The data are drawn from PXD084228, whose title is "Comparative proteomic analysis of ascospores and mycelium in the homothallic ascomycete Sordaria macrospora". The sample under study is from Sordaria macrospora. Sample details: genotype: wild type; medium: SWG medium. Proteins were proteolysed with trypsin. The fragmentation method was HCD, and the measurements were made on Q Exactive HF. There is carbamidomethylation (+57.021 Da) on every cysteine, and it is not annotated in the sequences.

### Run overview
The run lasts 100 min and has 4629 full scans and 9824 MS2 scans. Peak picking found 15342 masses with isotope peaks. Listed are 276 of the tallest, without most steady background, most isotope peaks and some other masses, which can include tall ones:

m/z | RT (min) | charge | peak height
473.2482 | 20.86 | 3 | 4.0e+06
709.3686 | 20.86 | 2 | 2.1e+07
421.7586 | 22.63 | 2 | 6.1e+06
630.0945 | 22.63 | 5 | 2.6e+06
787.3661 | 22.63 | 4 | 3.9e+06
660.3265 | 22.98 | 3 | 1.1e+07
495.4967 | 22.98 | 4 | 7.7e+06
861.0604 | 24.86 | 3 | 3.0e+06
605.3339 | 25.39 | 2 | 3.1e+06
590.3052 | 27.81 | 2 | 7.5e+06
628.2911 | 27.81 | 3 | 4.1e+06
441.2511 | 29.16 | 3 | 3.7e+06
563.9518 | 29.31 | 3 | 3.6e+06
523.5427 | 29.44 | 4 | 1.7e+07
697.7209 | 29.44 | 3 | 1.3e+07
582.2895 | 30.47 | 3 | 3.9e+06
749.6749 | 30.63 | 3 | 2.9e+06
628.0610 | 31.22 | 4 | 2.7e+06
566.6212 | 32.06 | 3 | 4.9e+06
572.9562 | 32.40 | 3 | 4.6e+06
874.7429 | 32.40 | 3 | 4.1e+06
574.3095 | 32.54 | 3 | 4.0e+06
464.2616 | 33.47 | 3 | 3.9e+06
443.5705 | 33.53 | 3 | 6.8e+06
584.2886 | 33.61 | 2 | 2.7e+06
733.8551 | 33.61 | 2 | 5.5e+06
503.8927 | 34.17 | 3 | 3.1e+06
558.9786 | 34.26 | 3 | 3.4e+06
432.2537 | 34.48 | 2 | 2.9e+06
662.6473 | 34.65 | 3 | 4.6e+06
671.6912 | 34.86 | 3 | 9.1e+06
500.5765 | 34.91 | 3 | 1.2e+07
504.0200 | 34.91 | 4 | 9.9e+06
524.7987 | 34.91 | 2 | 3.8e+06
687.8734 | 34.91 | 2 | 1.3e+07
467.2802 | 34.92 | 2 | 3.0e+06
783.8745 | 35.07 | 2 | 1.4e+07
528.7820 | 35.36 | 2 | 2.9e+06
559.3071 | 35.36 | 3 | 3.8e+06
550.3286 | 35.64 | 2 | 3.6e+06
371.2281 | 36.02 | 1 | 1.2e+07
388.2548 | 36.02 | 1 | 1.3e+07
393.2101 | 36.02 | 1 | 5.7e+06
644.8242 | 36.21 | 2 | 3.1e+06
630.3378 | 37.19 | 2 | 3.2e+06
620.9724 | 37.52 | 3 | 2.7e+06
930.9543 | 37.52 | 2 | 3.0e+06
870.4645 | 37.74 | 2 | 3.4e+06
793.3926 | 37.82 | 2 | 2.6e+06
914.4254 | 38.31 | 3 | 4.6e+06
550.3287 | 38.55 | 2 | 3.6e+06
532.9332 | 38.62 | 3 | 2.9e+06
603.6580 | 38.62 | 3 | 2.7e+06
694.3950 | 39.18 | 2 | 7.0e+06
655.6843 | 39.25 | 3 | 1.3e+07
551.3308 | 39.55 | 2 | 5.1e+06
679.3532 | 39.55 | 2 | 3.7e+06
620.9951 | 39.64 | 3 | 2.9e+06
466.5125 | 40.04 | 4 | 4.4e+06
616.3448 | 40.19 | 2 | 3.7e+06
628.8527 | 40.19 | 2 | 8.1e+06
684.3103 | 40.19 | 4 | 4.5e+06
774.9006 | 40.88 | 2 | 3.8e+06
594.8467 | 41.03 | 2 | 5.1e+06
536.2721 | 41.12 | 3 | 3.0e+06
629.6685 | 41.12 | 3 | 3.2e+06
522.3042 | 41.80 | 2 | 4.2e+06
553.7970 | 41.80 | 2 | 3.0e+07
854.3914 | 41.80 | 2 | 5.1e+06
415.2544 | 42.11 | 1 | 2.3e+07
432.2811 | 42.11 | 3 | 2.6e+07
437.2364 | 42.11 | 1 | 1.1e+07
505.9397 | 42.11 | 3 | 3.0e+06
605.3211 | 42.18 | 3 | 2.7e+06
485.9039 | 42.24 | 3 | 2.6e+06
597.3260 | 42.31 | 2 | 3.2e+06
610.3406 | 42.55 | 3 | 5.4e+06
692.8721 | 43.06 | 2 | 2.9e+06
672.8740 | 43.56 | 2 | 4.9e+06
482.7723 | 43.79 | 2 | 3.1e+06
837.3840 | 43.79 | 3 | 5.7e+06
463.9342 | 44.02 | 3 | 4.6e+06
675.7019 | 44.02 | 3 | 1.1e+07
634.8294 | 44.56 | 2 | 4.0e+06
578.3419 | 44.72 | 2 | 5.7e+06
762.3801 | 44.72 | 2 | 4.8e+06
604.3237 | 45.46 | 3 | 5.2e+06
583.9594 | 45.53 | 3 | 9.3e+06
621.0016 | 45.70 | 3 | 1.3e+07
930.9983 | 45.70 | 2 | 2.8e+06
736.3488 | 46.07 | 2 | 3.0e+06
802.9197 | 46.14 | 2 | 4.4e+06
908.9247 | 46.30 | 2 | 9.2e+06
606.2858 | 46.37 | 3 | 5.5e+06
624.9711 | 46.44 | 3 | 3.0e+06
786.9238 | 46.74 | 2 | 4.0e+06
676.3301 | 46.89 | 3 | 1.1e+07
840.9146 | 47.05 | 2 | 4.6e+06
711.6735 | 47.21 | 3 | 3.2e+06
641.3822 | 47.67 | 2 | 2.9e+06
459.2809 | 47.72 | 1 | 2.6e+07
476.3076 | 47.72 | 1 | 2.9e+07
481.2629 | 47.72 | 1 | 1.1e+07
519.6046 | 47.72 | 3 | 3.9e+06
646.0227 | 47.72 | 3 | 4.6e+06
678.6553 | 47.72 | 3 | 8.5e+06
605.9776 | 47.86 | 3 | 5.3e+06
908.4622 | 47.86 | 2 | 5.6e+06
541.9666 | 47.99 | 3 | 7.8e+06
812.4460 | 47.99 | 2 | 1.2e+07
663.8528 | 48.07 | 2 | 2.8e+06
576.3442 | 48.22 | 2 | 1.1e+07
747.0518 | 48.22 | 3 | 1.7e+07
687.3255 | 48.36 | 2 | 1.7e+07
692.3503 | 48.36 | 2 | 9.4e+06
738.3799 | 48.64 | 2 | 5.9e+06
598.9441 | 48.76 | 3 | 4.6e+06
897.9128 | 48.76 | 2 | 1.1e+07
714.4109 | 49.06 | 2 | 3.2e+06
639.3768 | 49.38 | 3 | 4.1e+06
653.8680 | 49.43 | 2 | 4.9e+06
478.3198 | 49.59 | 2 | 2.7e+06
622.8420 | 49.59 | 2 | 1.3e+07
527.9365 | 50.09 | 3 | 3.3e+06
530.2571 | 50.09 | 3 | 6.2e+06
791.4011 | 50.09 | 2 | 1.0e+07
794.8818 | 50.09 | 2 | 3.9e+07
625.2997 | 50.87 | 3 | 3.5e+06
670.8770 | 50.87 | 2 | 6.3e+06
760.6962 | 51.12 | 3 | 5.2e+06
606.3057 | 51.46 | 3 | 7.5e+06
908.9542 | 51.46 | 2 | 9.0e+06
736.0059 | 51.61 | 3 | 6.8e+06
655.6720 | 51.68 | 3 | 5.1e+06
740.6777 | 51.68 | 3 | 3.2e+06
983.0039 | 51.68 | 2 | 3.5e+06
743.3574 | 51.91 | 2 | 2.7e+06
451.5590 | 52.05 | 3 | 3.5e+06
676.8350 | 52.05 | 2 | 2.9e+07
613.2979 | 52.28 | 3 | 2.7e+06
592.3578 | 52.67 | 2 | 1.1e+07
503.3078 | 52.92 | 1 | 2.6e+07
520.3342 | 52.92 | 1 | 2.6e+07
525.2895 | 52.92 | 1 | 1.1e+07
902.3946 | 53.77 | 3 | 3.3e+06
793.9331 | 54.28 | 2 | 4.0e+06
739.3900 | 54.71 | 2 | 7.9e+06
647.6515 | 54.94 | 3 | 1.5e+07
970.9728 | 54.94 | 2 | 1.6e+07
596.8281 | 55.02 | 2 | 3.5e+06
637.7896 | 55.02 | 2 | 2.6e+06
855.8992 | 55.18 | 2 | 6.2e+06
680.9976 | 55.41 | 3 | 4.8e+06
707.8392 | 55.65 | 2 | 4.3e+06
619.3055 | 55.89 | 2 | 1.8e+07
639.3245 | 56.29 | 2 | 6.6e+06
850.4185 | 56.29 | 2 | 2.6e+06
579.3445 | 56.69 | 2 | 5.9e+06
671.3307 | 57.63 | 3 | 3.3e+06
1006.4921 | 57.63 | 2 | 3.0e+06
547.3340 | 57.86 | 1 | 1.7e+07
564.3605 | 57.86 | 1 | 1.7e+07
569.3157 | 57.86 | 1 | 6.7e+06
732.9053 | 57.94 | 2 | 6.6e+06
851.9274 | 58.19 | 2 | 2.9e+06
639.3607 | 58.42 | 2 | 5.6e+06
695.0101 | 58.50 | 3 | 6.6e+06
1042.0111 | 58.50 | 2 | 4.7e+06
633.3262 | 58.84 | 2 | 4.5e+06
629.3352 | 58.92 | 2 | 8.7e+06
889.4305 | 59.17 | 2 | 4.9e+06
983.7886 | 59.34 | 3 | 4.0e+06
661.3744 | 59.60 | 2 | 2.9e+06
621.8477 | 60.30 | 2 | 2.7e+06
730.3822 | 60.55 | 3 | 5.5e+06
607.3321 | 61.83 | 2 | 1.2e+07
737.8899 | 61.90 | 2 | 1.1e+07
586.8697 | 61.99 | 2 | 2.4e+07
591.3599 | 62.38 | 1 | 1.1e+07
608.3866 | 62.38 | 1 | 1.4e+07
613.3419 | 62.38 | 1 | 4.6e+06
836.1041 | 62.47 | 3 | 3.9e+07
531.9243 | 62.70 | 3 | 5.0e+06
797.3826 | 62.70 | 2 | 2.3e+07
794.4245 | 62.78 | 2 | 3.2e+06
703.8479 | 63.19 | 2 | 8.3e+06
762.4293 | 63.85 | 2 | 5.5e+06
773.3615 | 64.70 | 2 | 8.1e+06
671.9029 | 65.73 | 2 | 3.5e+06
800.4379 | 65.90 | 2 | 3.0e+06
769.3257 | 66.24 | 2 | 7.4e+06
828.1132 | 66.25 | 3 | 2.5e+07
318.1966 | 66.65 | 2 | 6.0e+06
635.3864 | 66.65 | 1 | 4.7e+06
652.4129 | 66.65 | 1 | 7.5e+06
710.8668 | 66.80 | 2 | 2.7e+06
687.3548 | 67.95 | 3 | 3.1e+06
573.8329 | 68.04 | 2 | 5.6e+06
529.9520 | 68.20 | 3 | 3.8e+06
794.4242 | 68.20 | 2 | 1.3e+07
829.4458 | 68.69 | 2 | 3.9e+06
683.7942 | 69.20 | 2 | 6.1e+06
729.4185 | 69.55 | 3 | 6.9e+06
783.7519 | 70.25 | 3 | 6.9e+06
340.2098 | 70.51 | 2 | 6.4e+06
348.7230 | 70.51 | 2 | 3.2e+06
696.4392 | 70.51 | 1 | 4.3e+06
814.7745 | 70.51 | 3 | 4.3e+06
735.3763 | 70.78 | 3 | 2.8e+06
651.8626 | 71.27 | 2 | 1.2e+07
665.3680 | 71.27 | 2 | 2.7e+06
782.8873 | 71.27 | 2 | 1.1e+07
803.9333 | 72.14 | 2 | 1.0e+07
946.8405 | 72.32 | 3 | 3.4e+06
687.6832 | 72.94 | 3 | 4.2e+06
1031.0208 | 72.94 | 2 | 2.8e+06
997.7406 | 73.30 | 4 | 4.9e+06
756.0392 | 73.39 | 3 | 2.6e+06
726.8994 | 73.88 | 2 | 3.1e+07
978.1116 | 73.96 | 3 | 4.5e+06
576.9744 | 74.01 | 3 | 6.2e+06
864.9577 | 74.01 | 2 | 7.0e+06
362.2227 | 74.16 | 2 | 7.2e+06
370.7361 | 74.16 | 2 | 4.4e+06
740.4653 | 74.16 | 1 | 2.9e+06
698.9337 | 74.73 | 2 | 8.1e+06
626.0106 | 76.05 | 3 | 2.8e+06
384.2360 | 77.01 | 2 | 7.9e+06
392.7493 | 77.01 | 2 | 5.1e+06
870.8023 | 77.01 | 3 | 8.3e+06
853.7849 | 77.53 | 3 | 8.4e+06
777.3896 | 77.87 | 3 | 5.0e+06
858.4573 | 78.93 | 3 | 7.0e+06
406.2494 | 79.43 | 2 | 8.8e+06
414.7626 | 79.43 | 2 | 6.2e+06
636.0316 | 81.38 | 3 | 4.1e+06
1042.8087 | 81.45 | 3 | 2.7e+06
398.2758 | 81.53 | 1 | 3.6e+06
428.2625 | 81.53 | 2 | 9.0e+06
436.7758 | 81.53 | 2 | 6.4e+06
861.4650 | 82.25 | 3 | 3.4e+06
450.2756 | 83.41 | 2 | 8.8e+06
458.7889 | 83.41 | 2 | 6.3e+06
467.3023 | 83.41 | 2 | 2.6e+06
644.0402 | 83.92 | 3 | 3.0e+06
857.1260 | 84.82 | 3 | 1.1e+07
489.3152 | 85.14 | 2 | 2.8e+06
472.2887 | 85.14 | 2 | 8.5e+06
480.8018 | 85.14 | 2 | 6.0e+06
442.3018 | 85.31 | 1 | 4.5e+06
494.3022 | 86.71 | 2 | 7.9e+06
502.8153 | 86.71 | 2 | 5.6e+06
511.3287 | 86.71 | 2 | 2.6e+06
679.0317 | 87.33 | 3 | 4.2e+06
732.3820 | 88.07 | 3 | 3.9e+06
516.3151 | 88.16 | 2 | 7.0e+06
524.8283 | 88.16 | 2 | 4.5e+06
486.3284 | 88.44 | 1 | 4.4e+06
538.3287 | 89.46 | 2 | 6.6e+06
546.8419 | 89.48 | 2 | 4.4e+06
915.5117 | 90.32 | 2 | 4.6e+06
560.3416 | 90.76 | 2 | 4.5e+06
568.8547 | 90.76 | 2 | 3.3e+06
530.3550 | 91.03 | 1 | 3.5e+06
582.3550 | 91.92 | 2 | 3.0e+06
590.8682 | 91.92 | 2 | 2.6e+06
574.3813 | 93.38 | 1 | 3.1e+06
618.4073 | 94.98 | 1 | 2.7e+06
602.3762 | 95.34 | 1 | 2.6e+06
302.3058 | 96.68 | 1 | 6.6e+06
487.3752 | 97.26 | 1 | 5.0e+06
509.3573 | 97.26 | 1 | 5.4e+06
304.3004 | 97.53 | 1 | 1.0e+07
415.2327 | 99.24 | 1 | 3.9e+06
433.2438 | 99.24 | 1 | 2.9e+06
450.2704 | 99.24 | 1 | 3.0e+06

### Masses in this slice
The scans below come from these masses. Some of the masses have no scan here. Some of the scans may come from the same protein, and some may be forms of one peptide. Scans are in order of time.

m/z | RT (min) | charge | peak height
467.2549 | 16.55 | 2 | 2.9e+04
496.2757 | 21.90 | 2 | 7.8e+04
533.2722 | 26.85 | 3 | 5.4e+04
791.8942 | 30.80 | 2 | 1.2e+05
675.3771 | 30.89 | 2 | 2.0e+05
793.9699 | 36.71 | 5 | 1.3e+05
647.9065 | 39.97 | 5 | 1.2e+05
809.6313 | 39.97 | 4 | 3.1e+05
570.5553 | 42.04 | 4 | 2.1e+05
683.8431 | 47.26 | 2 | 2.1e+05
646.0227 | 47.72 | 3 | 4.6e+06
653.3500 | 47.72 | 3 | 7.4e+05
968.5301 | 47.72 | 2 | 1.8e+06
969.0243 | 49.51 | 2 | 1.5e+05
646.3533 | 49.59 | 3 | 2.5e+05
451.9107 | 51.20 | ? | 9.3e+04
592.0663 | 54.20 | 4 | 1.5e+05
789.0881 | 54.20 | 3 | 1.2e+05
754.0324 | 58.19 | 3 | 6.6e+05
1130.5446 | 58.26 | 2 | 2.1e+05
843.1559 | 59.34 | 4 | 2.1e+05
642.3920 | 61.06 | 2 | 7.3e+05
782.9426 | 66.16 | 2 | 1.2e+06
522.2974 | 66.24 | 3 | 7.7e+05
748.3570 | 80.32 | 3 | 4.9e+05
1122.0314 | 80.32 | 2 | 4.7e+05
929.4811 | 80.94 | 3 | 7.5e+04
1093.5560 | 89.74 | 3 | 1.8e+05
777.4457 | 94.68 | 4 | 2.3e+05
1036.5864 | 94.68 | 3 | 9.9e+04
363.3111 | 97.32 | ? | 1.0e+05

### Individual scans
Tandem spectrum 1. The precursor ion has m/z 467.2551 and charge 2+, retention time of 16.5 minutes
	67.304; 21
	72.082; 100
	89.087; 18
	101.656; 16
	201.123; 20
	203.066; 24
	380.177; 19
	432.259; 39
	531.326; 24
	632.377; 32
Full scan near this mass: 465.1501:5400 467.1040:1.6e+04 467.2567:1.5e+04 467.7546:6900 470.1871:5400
Best hit: SDVTVVASR
Estimated probability: 0.99
Annotated peaks:
72.082,imm(V)
201.123,int. VT
203.066,b2
432.259,y4
531.326,y5
632.377,y6

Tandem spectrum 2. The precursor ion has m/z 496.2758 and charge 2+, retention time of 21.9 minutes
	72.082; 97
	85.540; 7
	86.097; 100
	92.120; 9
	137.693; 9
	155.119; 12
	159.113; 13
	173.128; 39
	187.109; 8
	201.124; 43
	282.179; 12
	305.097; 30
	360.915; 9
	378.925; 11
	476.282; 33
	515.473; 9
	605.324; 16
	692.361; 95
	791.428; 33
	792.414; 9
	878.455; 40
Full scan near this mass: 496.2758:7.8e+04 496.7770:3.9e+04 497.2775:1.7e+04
Best hit: LSVSEVTTR
Estimated probability: 0.99
Annotated peaks:
72.082,imm(V)
86.097,imm(L/I)
159.113,int. SV-CO
173.128,a2
187.109,int. SV
201.124,b2
282.179,b3-H2O
476.282,y4
605.324,y5
692.361,y6
791.428,y7
878.455,y8

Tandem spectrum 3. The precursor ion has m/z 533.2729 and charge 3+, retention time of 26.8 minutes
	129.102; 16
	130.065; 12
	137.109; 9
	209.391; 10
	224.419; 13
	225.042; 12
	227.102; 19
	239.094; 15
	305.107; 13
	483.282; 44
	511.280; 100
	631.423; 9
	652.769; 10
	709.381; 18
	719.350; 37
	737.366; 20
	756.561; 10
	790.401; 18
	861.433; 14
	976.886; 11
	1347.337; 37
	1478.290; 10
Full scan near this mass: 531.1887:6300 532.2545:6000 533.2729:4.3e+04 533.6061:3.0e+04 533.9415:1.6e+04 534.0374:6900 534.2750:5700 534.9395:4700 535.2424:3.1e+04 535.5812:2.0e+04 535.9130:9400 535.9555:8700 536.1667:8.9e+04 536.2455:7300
Best hit: RAPWPEAAGESELGK
Estimated probability: 0.90
Annotated peaks:
129.102,y1-H2O
227.102,int. PE
483.282,a4
511.280,b4
709.381,a6
719.350,y7
737.366,b6
790.401,y8
861.433,y9

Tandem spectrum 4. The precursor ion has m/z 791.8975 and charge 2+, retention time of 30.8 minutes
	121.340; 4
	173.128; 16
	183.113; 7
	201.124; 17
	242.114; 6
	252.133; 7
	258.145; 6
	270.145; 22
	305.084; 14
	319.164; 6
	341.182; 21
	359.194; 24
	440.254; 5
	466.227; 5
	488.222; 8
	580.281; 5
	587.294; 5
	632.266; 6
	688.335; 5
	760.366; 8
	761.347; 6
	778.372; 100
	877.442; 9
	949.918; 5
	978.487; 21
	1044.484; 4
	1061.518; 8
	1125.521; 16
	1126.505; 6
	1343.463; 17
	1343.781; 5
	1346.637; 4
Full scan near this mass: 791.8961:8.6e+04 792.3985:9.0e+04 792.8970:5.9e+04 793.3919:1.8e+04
Best hit: VTSAVM[Oxidation]TVPTNFGDK
Estimated probability: 0.99
Annotated peaks:
173.128,a2
183.113,b2-H2O
201.124,b2
258.145,int. SAV
270.145,b3-H2O
319.164,y3
341.182,b4-H2O
359.194,b4
440.254,b5-H2O
466.227,y4
580.281,y5
587.294,b6-H2O
632.266,int. PTNFGD
688.335,b7-H2O
760.366,y7-H2O
761.347,y7-NH3
778.372,y7
877.442,y8
978.487,y9
1125.521,y10

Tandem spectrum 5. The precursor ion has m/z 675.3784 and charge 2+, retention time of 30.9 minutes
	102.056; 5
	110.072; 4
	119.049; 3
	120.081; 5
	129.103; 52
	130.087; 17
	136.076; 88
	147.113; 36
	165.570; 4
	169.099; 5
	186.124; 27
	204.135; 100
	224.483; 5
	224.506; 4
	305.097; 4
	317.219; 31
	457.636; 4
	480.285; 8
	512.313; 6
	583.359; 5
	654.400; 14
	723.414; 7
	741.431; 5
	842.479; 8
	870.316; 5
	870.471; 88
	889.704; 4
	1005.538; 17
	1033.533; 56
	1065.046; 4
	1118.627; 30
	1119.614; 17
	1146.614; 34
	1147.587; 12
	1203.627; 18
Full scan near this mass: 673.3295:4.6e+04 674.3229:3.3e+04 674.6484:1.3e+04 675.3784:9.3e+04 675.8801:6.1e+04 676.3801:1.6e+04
Best hit: RLIEAASEYLGK
Estimated probability: 0.99
Annotated peaks:
102.056,imm(E)
129.103,y1-H2O
130.087,y1-NH3
136.076,imm(Y)
147.113,y1
186.124,y2-H2O
204.135,y2
317.219,y3
480.285,y4
512.313,b4
583.359,b5
654.400,b6
723.414,b7-H2O
741.431,b7
842.479,a8
870.471,b8
1005.538,a9
1033.533,b9
1118.627,a10
1146.614,b10
1203.627,b11

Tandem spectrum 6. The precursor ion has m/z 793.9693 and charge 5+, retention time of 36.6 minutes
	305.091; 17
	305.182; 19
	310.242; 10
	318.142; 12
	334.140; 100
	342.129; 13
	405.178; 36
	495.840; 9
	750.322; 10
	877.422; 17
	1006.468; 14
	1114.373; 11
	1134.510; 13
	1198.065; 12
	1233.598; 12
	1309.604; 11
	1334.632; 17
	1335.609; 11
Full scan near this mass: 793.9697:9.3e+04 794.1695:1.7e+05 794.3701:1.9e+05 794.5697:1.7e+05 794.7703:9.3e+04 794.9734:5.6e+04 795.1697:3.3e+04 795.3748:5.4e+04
Best hit: DFAAVDPTHNHASAHPEDVEGTVSFTVQEKEEGEASK
Estimated probability: 0.90
Annotated peaks:
305.182,y3
334.140,b3
342.129,int. PED
405.178,b4
877.422,y8
1006.468,y9
1134.510,y10
1198.065,y22²⁺
1233.598,y11
1334.632,y12

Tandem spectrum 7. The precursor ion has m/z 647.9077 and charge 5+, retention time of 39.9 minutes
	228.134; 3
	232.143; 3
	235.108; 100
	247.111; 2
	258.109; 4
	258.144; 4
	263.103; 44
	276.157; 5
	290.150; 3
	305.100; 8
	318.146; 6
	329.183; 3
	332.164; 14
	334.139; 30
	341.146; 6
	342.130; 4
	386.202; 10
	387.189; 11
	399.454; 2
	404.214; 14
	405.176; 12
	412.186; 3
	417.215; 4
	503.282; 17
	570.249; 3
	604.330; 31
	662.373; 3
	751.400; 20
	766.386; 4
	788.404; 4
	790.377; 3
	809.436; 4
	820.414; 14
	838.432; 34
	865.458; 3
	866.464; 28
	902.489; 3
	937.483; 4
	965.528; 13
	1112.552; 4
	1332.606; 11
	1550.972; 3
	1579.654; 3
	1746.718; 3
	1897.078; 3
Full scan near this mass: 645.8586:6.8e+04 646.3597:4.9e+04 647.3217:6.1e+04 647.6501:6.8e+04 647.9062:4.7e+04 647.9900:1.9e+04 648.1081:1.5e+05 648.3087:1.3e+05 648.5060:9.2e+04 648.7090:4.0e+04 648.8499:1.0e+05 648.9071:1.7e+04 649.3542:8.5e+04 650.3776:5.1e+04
Compared with scan 6, this peptide measures about 730.31 Da lighter. Shared peaks include that scan's b3 and b4. Moved by the same mass: that scan's y9 to 276.157 (y2 here), y11 to 503.282 (y4 here), y12 to 604.330 (y5 here).
Best hit: DFAAVDPTHNHASAHPEDVEGTVSFTVQEK
Estimated probability: 0.90
Annotated peaks:
228.134,int. VQ
235.108,a2
258.109,int. QE
258.144,y2-H2O
263.103,b2
276.157,y2
290.150,int. FAA
329.183,int. TVQ
334.139,b3
342.130,int. PED
386.202,y3-H2O
387.189,y3-NH3
404.214,y3
405.176,b4
503.282,y4
604.330,y5
751.400,y6
820.414,y7-H2O
838.432,y7

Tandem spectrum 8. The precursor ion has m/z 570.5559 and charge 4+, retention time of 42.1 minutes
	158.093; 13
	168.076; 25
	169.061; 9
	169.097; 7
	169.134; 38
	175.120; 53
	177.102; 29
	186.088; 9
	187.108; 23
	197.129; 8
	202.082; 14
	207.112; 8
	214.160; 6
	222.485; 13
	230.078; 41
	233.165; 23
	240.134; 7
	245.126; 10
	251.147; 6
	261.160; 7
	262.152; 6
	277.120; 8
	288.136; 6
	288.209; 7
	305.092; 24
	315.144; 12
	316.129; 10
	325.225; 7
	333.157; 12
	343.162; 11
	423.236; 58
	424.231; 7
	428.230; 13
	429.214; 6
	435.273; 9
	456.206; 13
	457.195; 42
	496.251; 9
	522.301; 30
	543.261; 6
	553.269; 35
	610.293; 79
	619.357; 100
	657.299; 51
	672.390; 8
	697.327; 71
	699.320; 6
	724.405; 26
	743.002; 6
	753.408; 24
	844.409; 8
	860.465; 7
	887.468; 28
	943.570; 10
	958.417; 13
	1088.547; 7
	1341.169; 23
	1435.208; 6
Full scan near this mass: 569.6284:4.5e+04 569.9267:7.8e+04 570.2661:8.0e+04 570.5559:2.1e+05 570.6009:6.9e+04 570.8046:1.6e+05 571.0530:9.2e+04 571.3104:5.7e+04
Best hit: QGFLNDVYNERPVKPVFTR
Estimated probability: 0.99
Annotated peaks:
158.093,a2
168.076,b2-H2O
169.061,b2-NH3
175.120,y1
186.088,b2
315.144,b3-H2O
316.129,b3-NH3
325.225,int. PVK
333.157,b3
343.162,int. LND
423.236,y3
428.230,b4-H2O
429.214,b4-NH3
522.301,y4
543.261,b5-NH3
619.357,y5
657.299,b6-H2O
860.465,y14²⁺
943.570,y8

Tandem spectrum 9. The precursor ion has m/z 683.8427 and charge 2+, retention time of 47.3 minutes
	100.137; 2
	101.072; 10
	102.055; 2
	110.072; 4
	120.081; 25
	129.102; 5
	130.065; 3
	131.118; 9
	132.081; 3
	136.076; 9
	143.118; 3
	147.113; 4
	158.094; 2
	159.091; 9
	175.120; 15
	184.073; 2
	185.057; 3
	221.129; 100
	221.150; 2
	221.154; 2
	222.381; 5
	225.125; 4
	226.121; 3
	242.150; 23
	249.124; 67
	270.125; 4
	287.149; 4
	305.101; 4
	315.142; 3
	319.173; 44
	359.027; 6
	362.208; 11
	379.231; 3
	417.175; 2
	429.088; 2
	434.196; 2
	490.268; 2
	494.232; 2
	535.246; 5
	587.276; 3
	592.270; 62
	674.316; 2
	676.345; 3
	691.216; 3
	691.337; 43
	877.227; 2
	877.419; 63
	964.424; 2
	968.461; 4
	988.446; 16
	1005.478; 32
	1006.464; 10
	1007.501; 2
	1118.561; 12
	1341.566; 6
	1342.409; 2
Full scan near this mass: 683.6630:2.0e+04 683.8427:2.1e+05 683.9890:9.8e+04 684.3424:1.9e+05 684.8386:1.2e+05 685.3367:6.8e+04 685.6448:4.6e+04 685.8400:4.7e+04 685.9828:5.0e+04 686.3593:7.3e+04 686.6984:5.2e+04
Best hit: TFIQWVGTDGSR
Estimated probability: 0.99
Annotated peaks:
101.072,imm(Q)
120.081,imm(F)
158.094,y1-NH3
159.091,imm(W)
175.120,y1
221.129,a2
242.150,int. IQ
249.124,b2
319.173,y3
362.208,b3
417.175,y4-NH3
434.196,y4
490.268,b4
494.232,y9-H2O²⁺
535.246,y5
592.270,y6
674.316,y7-NH3
676.345,b5
691.337,y7
877.419,y8
988.446,y9-NH3
1005.478,y9
1118.561,y10

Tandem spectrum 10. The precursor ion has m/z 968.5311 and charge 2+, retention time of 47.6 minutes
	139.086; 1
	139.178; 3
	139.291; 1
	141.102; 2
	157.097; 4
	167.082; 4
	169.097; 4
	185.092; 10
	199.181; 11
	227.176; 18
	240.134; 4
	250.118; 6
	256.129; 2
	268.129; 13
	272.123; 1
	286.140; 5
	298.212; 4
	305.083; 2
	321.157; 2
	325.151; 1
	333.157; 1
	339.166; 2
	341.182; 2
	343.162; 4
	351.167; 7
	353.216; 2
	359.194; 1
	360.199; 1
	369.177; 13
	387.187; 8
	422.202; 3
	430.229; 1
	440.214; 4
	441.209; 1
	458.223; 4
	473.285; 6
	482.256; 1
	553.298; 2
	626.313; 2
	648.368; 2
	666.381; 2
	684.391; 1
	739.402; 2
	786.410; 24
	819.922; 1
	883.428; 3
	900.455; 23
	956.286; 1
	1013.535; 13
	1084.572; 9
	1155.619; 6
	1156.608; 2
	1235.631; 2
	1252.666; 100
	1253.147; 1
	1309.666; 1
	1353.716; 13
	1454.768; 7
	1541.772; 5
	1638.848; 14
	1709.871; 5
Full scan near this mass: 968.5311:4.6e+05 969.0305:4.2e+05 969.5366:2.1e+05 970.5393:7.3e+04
Best hit: ILAPSTTPAAINPSELNAR
Estimated probability: 0.99
Annotated peaks:
141.102,int. AP-CO
157.097,int. PS-CO
167.082,int. PS-H2O
169.097,int. AP
185.092,int. PS
199.181,a2
227.176,b2
240.134,int. PAA
256.129,int. APS
268.129,int. PST-H2O
286.140,int. PST
298.212,b3
341.182,int. TPAA
353.216,int. PAAI
360.199,y3
387.187,int. PSTT
473.285,y4
666.381,b7-H2O
684.391,b7
786.410,y7
819.922,y16²⁺
883.428,y8-NH3
900.455,y8
1013.535,y9
1084.572,y10
1155.619,y11
1235.631,y12-NH3
1252.666,y12
1353.716,y13
1454.768,y14
1541.772,y15
1638.848,y16
1709.871,y17

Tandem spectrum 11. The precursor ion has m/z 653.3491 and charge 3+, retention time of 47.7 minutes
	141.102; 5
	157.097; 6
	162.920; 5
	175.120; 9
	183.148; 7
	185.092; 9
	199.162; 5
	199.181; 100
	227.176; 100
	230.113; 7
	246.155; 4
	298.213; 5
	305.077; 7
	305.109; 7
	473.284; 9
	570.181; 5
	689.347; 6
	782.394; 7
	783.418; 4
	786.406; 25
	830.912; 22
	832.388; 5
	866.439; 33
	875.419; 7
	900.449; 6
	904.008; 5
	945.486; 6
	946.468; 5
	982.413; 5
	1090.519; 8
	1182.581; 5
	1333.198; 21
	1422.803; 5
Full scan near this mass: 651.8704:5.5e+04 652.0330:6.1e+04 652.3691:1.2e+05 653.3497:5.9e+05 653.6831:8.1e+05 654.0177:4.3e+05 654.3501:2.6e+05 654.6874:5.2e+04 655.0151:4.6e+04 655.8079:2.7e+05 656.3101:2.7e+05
Best hit: no confident match

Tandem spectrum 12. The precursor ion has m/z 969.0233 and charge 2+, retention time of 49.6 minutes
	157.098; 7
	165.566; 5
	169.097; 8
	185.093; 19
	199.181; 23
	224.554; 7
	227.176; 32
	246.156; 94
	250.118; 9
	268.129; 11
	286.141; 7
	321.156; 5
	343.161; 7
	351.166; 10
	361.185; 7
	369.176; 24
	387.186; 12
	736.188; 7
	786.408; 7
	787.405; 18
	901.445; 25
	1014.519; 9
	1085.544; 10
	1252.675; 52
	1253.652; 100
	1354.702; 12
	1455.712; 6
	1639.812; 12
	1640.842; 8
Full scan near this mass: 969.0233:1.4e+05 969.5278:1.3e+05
Compared with scan 10, this peptide measures about 0.98 Da heavier. Recurring here: scan 10's b2. Moved by the same mass: that scan's y3 to 361.185, y7 to 787.405, y8 to 901.445, y9 to 1014.519, y10 to 1085.544.
Best hit: ILAPSTTPAAINPSELN[Deamidated]AR
Estimated probability: 0.99
Annotated peaks:
157.098,int. PS-CO
169.097,int. AP
185.093,int. PS
199.181,a2
227.176,b2
246.156,y2
268.129,int. PST-H2O
286.141,int. PST
361.185,y3
387.186,int. PSTT
787.405,y7
901.445,y8
1014.519,y9
1085.544,y10
1253.652,y12
1354.702,y13
1639.812,y16

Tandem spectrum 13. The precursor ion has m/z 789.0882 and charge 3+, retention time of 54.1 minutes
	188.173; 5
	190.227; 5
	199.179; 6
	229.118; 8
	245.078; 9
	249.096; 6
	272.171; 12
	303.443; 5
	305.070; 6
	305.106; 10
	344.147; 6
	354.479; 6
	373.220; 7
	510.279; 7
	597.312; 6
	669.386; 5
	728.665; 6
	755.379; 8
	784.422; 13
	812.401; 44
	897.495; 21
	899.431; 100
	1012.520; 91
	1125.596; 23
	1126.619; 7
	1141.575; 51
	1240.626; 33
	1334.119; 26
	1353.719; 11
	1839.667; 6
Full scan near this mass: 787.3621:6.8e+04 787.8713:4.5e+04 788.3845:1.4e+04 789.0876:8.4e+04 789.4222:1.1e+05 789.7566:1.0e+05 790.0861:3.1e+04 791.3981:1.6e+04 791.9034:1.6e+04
Best hit: KAGLDALDIDEVILSGGTSHTPR
Estimated probability: 0.99
Annotated peaks:
229.118,int. LD
245.078,int. DE
272.171,y2
344.147,int. DID
373.220,y3
510.279,y4
597.312,y5
669.386,b7
755.379,y7
784.422,b8
812.401,y8
897.495,b9
899.431,y9
1012.520,b10
1125.596,y11
1141.575,b11
1240.626,b12
1353.719,b13

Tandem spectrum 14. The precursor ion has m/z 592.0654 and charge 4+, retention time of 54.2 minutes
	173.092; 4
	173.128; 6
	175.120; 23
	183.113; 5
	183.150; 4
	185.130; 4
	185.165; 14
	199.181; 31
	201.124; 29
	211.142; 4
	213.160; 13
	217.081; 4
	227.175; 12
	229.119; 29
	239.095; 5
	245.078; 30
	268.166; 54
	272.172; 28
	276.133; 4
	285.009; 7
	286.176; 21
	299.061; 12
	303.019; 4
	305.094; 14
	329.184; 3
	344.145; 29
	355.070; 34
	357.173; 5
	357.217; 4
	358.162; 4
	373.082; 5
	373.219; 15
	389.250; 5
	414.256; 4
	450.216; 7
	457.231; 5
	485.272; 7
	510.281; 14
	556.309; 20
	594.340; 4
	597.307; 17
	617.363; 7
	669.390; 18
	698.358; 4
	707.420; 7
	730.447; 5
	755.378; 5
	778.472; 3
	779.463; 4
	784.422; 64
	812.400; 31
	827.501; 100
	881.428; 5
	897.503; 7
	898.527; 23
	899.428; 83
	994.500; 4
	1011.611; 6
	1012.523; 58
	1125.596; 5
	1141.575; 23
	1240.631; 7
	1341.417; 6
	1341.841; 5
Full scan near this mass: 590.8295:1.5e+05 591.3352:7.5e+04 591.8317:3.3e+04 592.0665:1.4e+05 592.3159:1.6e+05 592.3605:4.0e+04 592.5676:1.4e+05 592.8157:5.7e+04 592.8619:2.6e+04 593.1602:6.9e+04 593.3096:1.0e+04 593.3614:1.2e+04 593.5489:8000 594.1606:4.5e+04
Same neutral mass as scan 13, in a different charge state and at about the same time. The peaks in common include that scan's y2, y3, y4, y5, y7, y8, y9 and y11.
Best hit: KAGLDALDIDEVILSGGTSHTPR
Estimated probability: 0.99
Annotated peaks:
173.128,int. LS-CO
175.120,y1
183.113,b2-NH3
185.130,int. AL
185.165,int. VI-CO
199.181,int. IL-CO
201.124,int. LS
213.160,int. VI
217.081,int. DE-CO
227.175,int. IL
229.119,int. LD
245.078,int. DE
272.172,y2
344.145,int. DID
358.162,int. IDE
373.219,y3
450.216,y9²⁺
457.231,int. LDID
485.272,b5
510.281,y4
556.309,b6
597.307,y5
669.390,b7
698.358,y6
755.378,y7
784.422,b8
812.400,y8
881.428,y9-H2O
897.503,b9
899.428,y9
994.500,y10-H2O
1012.523,b10
1125.596,y11
1141.575,b11
1240.631,b12

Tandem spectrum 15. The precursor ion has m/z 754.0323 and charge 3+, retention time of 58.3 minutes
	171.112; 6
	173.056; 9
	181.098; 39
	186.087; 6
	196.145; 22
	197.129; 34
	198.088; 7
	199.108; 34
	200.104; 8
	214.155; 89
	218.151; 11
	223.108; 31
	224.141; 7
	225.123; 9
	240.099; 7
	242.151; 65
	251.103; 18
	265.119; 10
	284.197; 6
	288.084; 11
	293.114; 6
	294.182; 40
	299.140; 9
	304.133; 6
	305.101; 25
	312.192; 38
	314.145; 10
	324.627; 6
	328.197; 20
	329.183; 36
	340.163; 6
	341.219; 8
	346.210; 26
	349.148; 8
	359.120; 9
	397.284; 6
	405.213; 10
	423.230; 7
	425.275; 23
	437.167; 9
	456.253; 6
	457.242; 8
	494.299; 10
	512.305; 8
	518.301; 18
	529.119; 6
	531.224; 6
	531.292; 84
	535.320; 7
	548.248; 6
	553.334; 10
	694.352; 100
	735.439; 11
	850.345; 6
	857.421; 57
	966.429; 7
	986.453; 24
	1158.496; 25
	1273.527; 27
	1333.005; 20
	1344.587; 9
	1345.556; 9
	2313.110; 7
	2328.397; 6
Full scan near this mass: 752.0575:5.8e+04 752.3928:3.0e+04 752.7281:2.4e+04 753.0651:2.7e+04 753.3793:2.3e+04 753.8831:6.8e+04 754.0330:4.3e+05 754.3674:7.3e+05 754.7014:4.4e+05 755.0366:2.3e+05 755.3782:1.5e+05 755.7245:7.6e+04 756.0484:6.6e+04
Best hit: QIPTILSYADGDEYYGQQAK
Estimated probability: 0.99
Annotated peaks:
171.112,int. PT-CO
173.056,int. DG
181.098,int. PT-H2O
186.087,int. GQ
199.108,int. PT
200.104,int. QA
214.155,a2
218.151,y2
223.108,int. SY-CO
224.141,b2-H2O
225.123,b2-NH3
242.151,b2
251.103,int. SY
265.119,int. EY-CO
288.084,int. DGD
293.114,int. EY
294.182,int. IPT-H2O
312.192,int. IPT
314.145,int. GQQ
328.197,y3-H2O
329.183,y3-NH3
346.210,y3
359.120,int. ADGD
423.230,b4-NH3
425.275,int. IPTI
437.167,int. SYAD
457.242,y4-NH3
512.305,int. PTILS
531.292,y5
535.320,b5-H2O
553.334,b5
694.352,y6
735.439,b7-H2O
857.421,y7
986.453,y8
1158.496,y10
1273.527,y11
1344.587,y12

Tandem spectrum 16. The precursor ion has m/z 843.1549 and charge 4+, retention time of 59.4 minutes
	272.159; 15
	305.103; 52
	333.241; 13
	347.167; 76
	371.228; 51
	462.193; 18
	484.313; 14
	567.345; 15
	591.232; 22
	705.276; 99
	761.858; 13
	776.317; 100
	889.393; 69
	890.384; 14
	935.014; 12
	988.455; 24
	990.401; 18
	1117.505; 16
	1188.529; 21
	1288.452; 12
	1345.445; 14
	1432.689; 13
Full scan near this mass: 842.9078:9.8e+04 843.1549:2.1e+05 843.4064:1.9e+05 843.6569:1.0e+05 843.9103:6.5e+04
Best hit: TVIGITFGNSNSSIACTVDDKAEVIANEDGDR picked at isotope +1
Estimated probability: 0.65
Could also be: TVIGITFGNSN[Deamidated]SSIACTVDDKAEVIANEDGDR - 0.10; TVIGITFGN[Deamidated]SNSSIACTVDDKAEVIANEDGDR - 0.10
Annotated peaks for the leading candidate:
272.159,int. GIT
347.167,y3
371.228,b4
462.193,y4
484.313,b5
567.345,b6-H2O
591.232,y5
705.276,y6
776.317,y7
889.393,y8
988.455,y9
1117.505,y10
1188.529,y11

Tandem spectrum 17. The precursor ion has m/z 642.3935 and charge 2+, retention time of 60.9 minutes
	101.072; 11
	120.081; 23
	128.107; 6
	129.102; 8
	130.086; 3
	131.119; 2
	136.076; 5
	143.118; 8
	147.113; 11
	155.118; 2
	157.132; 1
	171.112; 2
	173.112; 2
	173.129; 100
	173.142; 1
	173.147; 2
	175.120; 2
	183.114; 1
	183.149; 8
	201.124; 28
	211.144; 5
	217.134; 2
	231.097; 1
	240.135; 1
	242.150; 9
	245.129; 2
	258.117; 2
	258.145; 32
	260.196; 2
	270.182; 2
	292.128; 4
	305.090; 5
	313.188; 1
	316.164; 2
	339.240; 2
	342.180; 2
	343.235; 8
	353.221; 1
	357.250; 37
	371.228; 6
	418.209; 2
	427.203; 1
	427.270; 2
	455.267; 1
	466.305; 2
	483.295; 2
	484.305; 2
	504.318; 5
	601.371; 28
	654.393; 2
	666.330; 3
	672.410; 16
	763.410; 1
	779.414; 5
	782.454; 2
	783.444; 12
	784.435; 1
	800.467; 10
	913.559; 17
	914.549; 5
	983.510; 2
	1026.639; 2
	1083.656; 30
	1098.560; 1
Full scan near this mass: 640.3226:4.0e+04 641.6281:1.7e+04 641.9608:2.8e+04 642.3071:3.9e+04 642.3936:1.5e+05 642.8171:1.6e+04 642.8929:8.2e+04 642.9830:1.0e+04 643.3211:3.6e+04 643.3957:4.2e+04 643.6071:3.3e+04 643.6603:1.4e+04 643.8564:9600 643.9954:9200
Best hit: TVGLLQAPFPIK
Estimated probability: 0.99
Annotated peaks:
101.072,imm(Q)
120.081,imm(F)
129.102,y1-H2O
130.086,y1-NH3
143.118,int. GL-CO
147.113,y1
171.112,int. GL
173.129,a2
183.114,b2-H2O
183.149,int. PI-CO
201.124,b2
211.144,int. PI
217.134,int. PF-CO
240.135,b3-H2O
242.150,int. LQ
245.129,int. PF
258.145,b3
260.196,y2
270.182,int. VGL
313.188,int. LQA
316.164,int. APF
339.240,y3-H2O
342.180,int. PFP
343.235,a4
353.221,b4-H2O
357.250,y3
371.228,b4
455.267,int. PFPI
466.305,b5-H2O
504.318,y4
601.371,y5
672.410,y6
783.444,y7-NH3
800.467,y7
913.559,y8
1026.639,y9
1083.656,y10

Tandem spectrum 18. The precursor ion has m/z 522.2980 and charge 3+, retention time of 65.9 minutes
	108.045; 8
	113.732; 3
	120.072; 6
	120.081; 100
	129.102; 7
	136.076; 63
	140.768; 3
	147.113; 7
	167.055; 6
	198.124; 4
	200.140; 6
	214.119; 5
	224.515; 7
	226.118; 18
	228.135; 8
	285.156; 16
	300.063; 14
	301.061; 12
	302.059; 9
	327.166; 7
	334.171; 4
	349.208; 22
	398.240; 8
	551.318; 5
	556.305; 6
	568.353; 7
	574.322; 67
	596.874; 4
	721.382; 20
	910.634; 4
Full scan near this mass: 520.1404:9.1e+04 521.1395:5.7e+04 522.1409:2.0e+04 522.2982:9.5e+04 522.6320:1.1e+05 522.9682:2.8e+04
Best hit: IAVNLGYLFPQTTK
Estimated probability: 0.90
Annotated peaks:
120.081,imm(F)
129.102,y1-H2O
136.076,imm(Y)
147.113,y1
198.124,int. PQ-CO
200.140,int. NL-CO
214.119,int. VN
226.118,int. PQ
228.135,int. NL
285.156,int. AVN
327.166,int. PQT
349.208,y3
398.240,b4
551.318,b6-NH3
556.305,y5-H2O
568.353,b6
574.322,y5
721.382,y6

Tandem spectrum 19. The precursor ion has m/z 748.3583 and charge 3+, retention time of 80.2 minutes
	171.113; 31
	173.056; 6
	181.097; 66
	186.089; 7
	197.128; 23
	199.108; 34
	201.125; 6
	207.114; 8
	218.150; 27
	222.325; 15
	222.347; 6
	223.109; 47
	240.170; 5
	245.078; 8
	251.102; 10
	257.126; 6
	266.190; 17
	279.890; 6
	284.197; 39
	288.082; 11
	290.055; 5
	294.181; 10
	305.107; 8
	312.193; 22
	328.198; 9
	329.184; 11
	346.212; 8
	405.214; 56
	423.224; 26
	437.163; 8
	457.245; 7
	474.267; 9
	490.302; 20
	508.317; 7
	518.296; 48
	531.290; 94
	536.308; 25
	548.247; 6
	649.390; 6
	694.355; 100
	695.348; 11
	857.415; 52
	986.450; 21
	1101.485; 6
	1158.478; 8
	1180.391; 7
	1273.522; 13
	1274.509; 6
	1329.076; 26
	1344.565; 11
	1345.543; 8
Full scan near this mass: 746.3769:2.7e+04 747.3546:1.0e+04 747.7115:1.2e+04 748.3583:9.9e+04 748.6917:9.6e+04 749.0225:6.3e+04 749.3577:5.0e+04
Compared with scan 15, this peptide measures about 17.02 Da lighter. Shared peaks include that scan's y2, y3, y5, y6, y7, y8, y11 and y12. Shifted by that mass: that scan's b5 to 536.308.
Best hit: [Gln->pyro-Glu]-QIPTILSYADGDEYYGQQAK
Estimated probability: 0.99
Annotated peaks:
171.113,int. PT-CO
173.056,int. DG
181.097,int. PT-H2O
186.089,int. GQ
197.128,a2
199.108,int. PT
201.125,y2-NH3
207.114,b2-H2O
218.150,y2
223.109,int. SY-CO
245.078,int. DE
251.102,int. SY
257.126,int. QQ
288.082,int. DGD
294.181,a3
312.193,int. IPT
328.198,y3-H2O
329.184,y3-NH3
346.212,y3
405.214,b4-H2O
423.224,b4
457.245,y4-NH3
474.267,y4
518.296,b5-H2O
531.290,y5
536.308,b5
649.390,b6
694.355,y6
857.415,y7
986.450,y8
1101.485,y9
1273.522,y11
1344.565,y12

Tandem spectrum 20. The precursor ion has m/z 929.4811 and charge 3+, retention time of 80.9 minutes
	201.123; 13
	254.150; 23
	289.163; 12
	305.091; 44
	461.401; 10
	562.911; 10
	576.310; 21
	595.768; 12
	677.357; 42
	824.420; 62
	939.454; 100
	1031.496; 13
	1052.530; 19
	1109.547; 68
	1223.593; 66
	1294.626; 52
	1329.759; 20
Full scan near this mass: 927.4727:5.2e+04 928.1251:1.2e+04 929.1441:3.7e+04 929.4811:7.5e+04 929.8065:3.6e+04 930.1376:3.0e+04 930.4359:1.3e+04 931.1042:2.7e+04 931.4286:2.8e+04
Best hit: ALSLSANASFSIESLANGIDFTSSINR picked at isotope +1
Estimated probability: 0.85
Annotated peaks:
201.123,int. LS
254.150,b3-H2O
289.163,y2
576.310,y5
677.357,y6
824.420,y7
939.454,y8
1031.496,b11-H2O
1052.530,y9
1109.547,y10
1223.593,y11
1294.626,y12

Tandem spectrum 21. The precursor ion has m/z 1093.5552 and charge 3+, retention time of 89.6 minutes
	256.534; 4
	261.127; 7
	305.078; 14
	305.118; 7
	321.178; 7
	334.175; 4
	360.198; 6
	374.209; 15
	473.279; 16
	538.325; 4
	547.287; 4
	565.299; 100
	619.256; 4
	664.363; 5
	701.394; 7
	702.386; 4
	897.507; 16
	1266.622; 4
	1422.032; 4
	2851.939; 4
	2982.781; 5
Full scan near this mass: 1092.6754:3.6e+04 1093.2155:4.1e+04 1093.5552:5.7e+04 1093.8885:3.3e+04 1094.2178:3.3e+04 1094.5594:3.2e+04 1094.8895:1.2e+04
Best hit: LM[Oxidation]LVLDPVPVVIEDADEFDGSELTVPFSSK picked at isotope +1
Estimated probability: 0.90
Annotated peaks:
261.127,b2
321.178,y3
360.198,int. M[Oxidation]LV
374.209,b3
473.279,b4
538.325,int. PVVIE
547.287,y5-H2O
565.299,y5
664.363,y6
701.394,b6
897.507,b8
1266.622,y12

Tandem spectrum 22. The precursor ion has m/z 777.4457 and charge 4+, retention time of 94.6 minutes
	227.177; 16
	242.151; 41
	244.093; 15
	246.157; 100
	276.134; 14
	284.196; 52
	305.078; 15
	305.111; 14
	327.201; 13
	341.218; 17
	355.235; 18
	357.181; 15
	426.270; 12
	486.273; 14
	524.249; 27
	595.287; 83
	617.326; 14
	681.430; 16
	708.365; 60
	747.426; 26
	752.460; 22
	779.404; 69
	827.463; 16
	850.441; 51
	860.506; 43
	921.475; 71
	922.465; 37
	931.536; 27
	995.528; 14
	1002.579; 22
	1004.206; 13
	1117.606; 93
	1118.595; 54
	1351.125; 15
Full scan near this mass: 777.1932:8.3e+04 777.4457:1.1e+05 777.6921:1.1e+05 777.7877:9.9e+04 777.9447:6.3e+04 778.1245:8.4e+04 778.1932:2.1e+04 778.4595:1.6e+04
Best hit: VALLAAAAAANLEVLQLINEPVAAALAYDAR picked at isotope +1
Estimated probability: 0.80
Annotated peaks:
227.177,int. LL
242.151,int. LQ
244.093,int. NE
246.157,y2
284.196,b3
327.201,int. LAAA
341.218,int. VLQ
355.235,int. LQL
524.249,y4
595.287,y5
681.430,b8
708.365,y6
752.460,b9
779.404,y7
850.441,y8
921.475,y9
1117.606,y11

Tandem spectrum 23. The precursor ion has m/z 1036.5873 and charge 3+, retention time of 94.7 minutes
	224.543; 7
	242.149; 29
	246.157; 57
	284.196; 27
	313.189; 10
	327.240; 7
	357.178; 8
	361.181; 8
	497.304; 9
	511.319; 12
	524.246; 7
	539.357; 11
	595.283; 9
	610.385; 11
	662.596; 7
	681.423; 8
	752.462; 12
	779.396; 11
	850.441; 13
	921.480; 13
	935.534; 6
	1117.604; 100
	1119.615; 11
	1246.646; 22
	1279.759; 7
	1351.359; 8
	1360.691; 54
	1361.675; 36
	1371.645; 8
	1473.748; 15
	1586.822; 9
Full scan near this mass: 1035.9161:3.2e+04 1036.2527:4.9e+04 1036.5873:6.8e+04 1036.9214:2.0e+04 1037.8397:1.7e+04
Best hit: VALLAAAAAANLEVLQLINEPVAAALAYDAR picked at isotope +2
Estimated probability: 0.90
Could also be: VALLAAAAAAN[Deamidated]LEVLQLINEPVAAALAYDAR picked at isotope +1 - 0.05
Annotated peaks for the leading candidate:
242.149,int. LQ
246.157,y2
284.196,b3
313.189,int. VAAA
357.178,int. NLE
361.181,y3
524.246,y4
539.357,b6
595.283,y5
610.385,b7
681.423,b8
752.462,b9
779.396,y7
850.441,y8
921.480,y9
1117.604,y11
1246.646,y12
1360.691,y13
1473.748,y14
1586.822,y15

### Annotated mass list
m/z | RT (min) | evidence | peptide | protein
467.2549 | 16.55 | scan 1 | SDVTVVASR | Ribosome-associated complex subunit SSZ1 (A0A8S8ZW18)
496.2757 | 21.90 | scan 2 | LSVSEVTTR | Ribosome-associated complex subunit SSZ1 (A0A8S8ZW18)
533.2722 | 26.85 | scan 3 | RAPWPEAAGESELGK | glutamine--tRNA ligase (A0A8S8ZTZ8)
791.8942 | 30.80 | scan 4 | VTSAVM[Oxidation]TVPTNFGDK | Ribosome-associated complex subunit SSZ1 (A0A8S8ZW18)
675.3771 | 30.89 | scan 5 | RLIEAASEYLGK | Ribosome-associated complex subunit SSZ1 (A0A8S8ZW18)
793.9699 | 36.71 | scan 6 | DFAAVDPTHNHASAHPEDVEGTVSFTVQEKEEGEASK | Ribosome-associated complex subunit SSZ1 (A0A8S8ZW18)
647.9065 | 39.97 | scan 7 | DFAAVDPTHNHASAHPEDVEGTVSFTVQEK | Ribosome-associated complex subunit SSZ1 (A0A8S8ZW18)
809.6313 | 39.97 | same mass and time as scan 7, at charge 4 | DFAAVDPTHNHASAHPEDVEGTVSFTVQEK | Ribosome-associated complex subunit SSZ1 (A0A8S8ZW18)
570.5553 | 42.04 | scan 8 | QGFLNDVYNERPVKPVFTR | glutamine--tRNA ligase (A0A8S8ZTZ8)
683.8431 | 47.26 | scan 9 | TFIQWVGTDGSR | glutamine--tRNA ligase (A0A8S8ZTZ8)
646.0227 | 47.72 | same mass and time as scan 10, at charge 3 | ILAPSTTPAAINPSELNAR | Ribosome-associated complex subunit SSZ1 (A0A8S8ZW18)
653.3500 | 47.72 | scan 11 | unknown | -
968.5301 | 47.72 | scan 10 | ILAPSTTPAAINPSELNAR | Ribosome-associated complex subunit SSZ1 (A0A8S8ZW18)
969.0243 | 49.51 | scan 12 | ILAPSTTPAAINPSELN[Deamidated]AR | Ribosome-associated complex subunit SSZ1 (A0A8S8ZW18)
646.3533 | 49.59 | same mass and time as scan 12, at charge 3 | ILAPSTTPAAINPSELN[Deamidated]AR | Ribosome-associated complex subunit SSZ1 (A0A8S8ZW18)
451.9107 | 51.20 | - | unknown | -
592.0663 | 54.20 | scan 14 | KAGLDALDIDEVILSGGTSHTPR | Ribosome-associated complex subunit SSZ1 (A0A8S8ZW18)
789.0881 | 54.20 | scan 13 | KAGLDALDIDEVILSGGTSHTPR | Ribosome-associated complex subunit SSZ1 (A0A8S8ZW18)
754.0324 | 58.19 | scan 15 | QIPTILSYADGDEYYGQQAK | Ribosome-associated complex subunit SSZ1 (A0A8S8ZW18)
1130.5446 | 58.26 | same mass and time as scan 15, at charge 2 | QIPTILSYADGDEYYGQQAK | Ribosome-associated complex subunit SSZ1 (A0A8S8ZW18)
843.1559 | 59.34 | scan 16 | TVIGITFGNSNSSIACTVDDKAEVIANEDGDR picked at isotope +1 (uncertain) | Ribosome-associated complex subunit SSZ1 (A0A8S8ZW18)
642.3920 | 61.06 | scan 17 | TVGLLQAPFPIK | glutamine--tRNA ligase (A0A8S8ZTZ8)
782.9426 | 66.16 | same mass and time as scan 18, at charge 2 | IAVNLGYLFPQTTK | Ribosome-associated complex subunit SSZ1 (A0A8S8ZW18)
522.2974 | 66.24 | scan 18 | IAVNLGYLFPQTTK | Ribosome-associated complex subunit SSZ1 (A0A8S8ZW18)
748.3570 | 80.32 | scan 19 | [Gln->pyro-Glu]-QIPTILSYADGDEYYGQQAK | Ribosome-associated complex subunit SSZ1 (A0A8S8ZW18)
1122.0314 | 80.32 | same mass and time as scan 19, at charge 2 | [Gln->pyro-Glu]-QIPTILSYADGDEYYGQQAK | Ribosome-associated complex subunit SSZ1 (A0A8S8ZW18)
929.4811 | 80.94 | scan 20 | ALSLSANASFSIESLANGIDFTSSINR picked at isotope +1 | Ribosome-associated complex subunit SSZ1 (A0A8S8ZW18)
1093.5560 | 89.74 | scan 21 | LM[Oxidation]LVLDPVPVVIEDADEFDGSELTVPFSSK picked at isotope +1 | glutamine--tRNA ligase (A0A8S8ZTZ8)
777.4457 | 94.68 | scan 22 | VALLAAAAAANLEVLQLINEPVAAALAYDAR picked at isotope +1 (uncertain) | Ribosome-associated complex subunit SSZ1 (A0A8S8ZW18), if the peptide is right
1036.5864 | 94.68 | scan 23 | VALLAAAAAANLEVLQLINEPVAAALAYDAR picked at isotope +2 | Ribosome-associated complex subunit SSZ1 (A0A8S8ZW18)
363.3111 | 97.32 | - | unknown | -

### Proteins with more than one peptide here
- Scans 1, 2, 4, 5, 6, 7, 10, 12, 13, 14, 15, 16, 18, 19, 20 and 23: 13 peptides of Ribosome-associated complex subunit SSZ1 (SMACR_01370, A0A8S8ZW18). These scans cover residues 14-65, 86-131, 135-146, 148-162, 165-195, 215-223, 283-309 and 333-388 of its 571 residues. Scan 22 may belong here too.
- Scans 3, 8, 9, 17 and 21: 5 peptides of glutamine--tRNA ligase (SMACR_03036, A0A8S8ZTZ8). These scans cover residues 97-115, 427-456, 494-505, 534-545 and 595-609 of its 651 residues.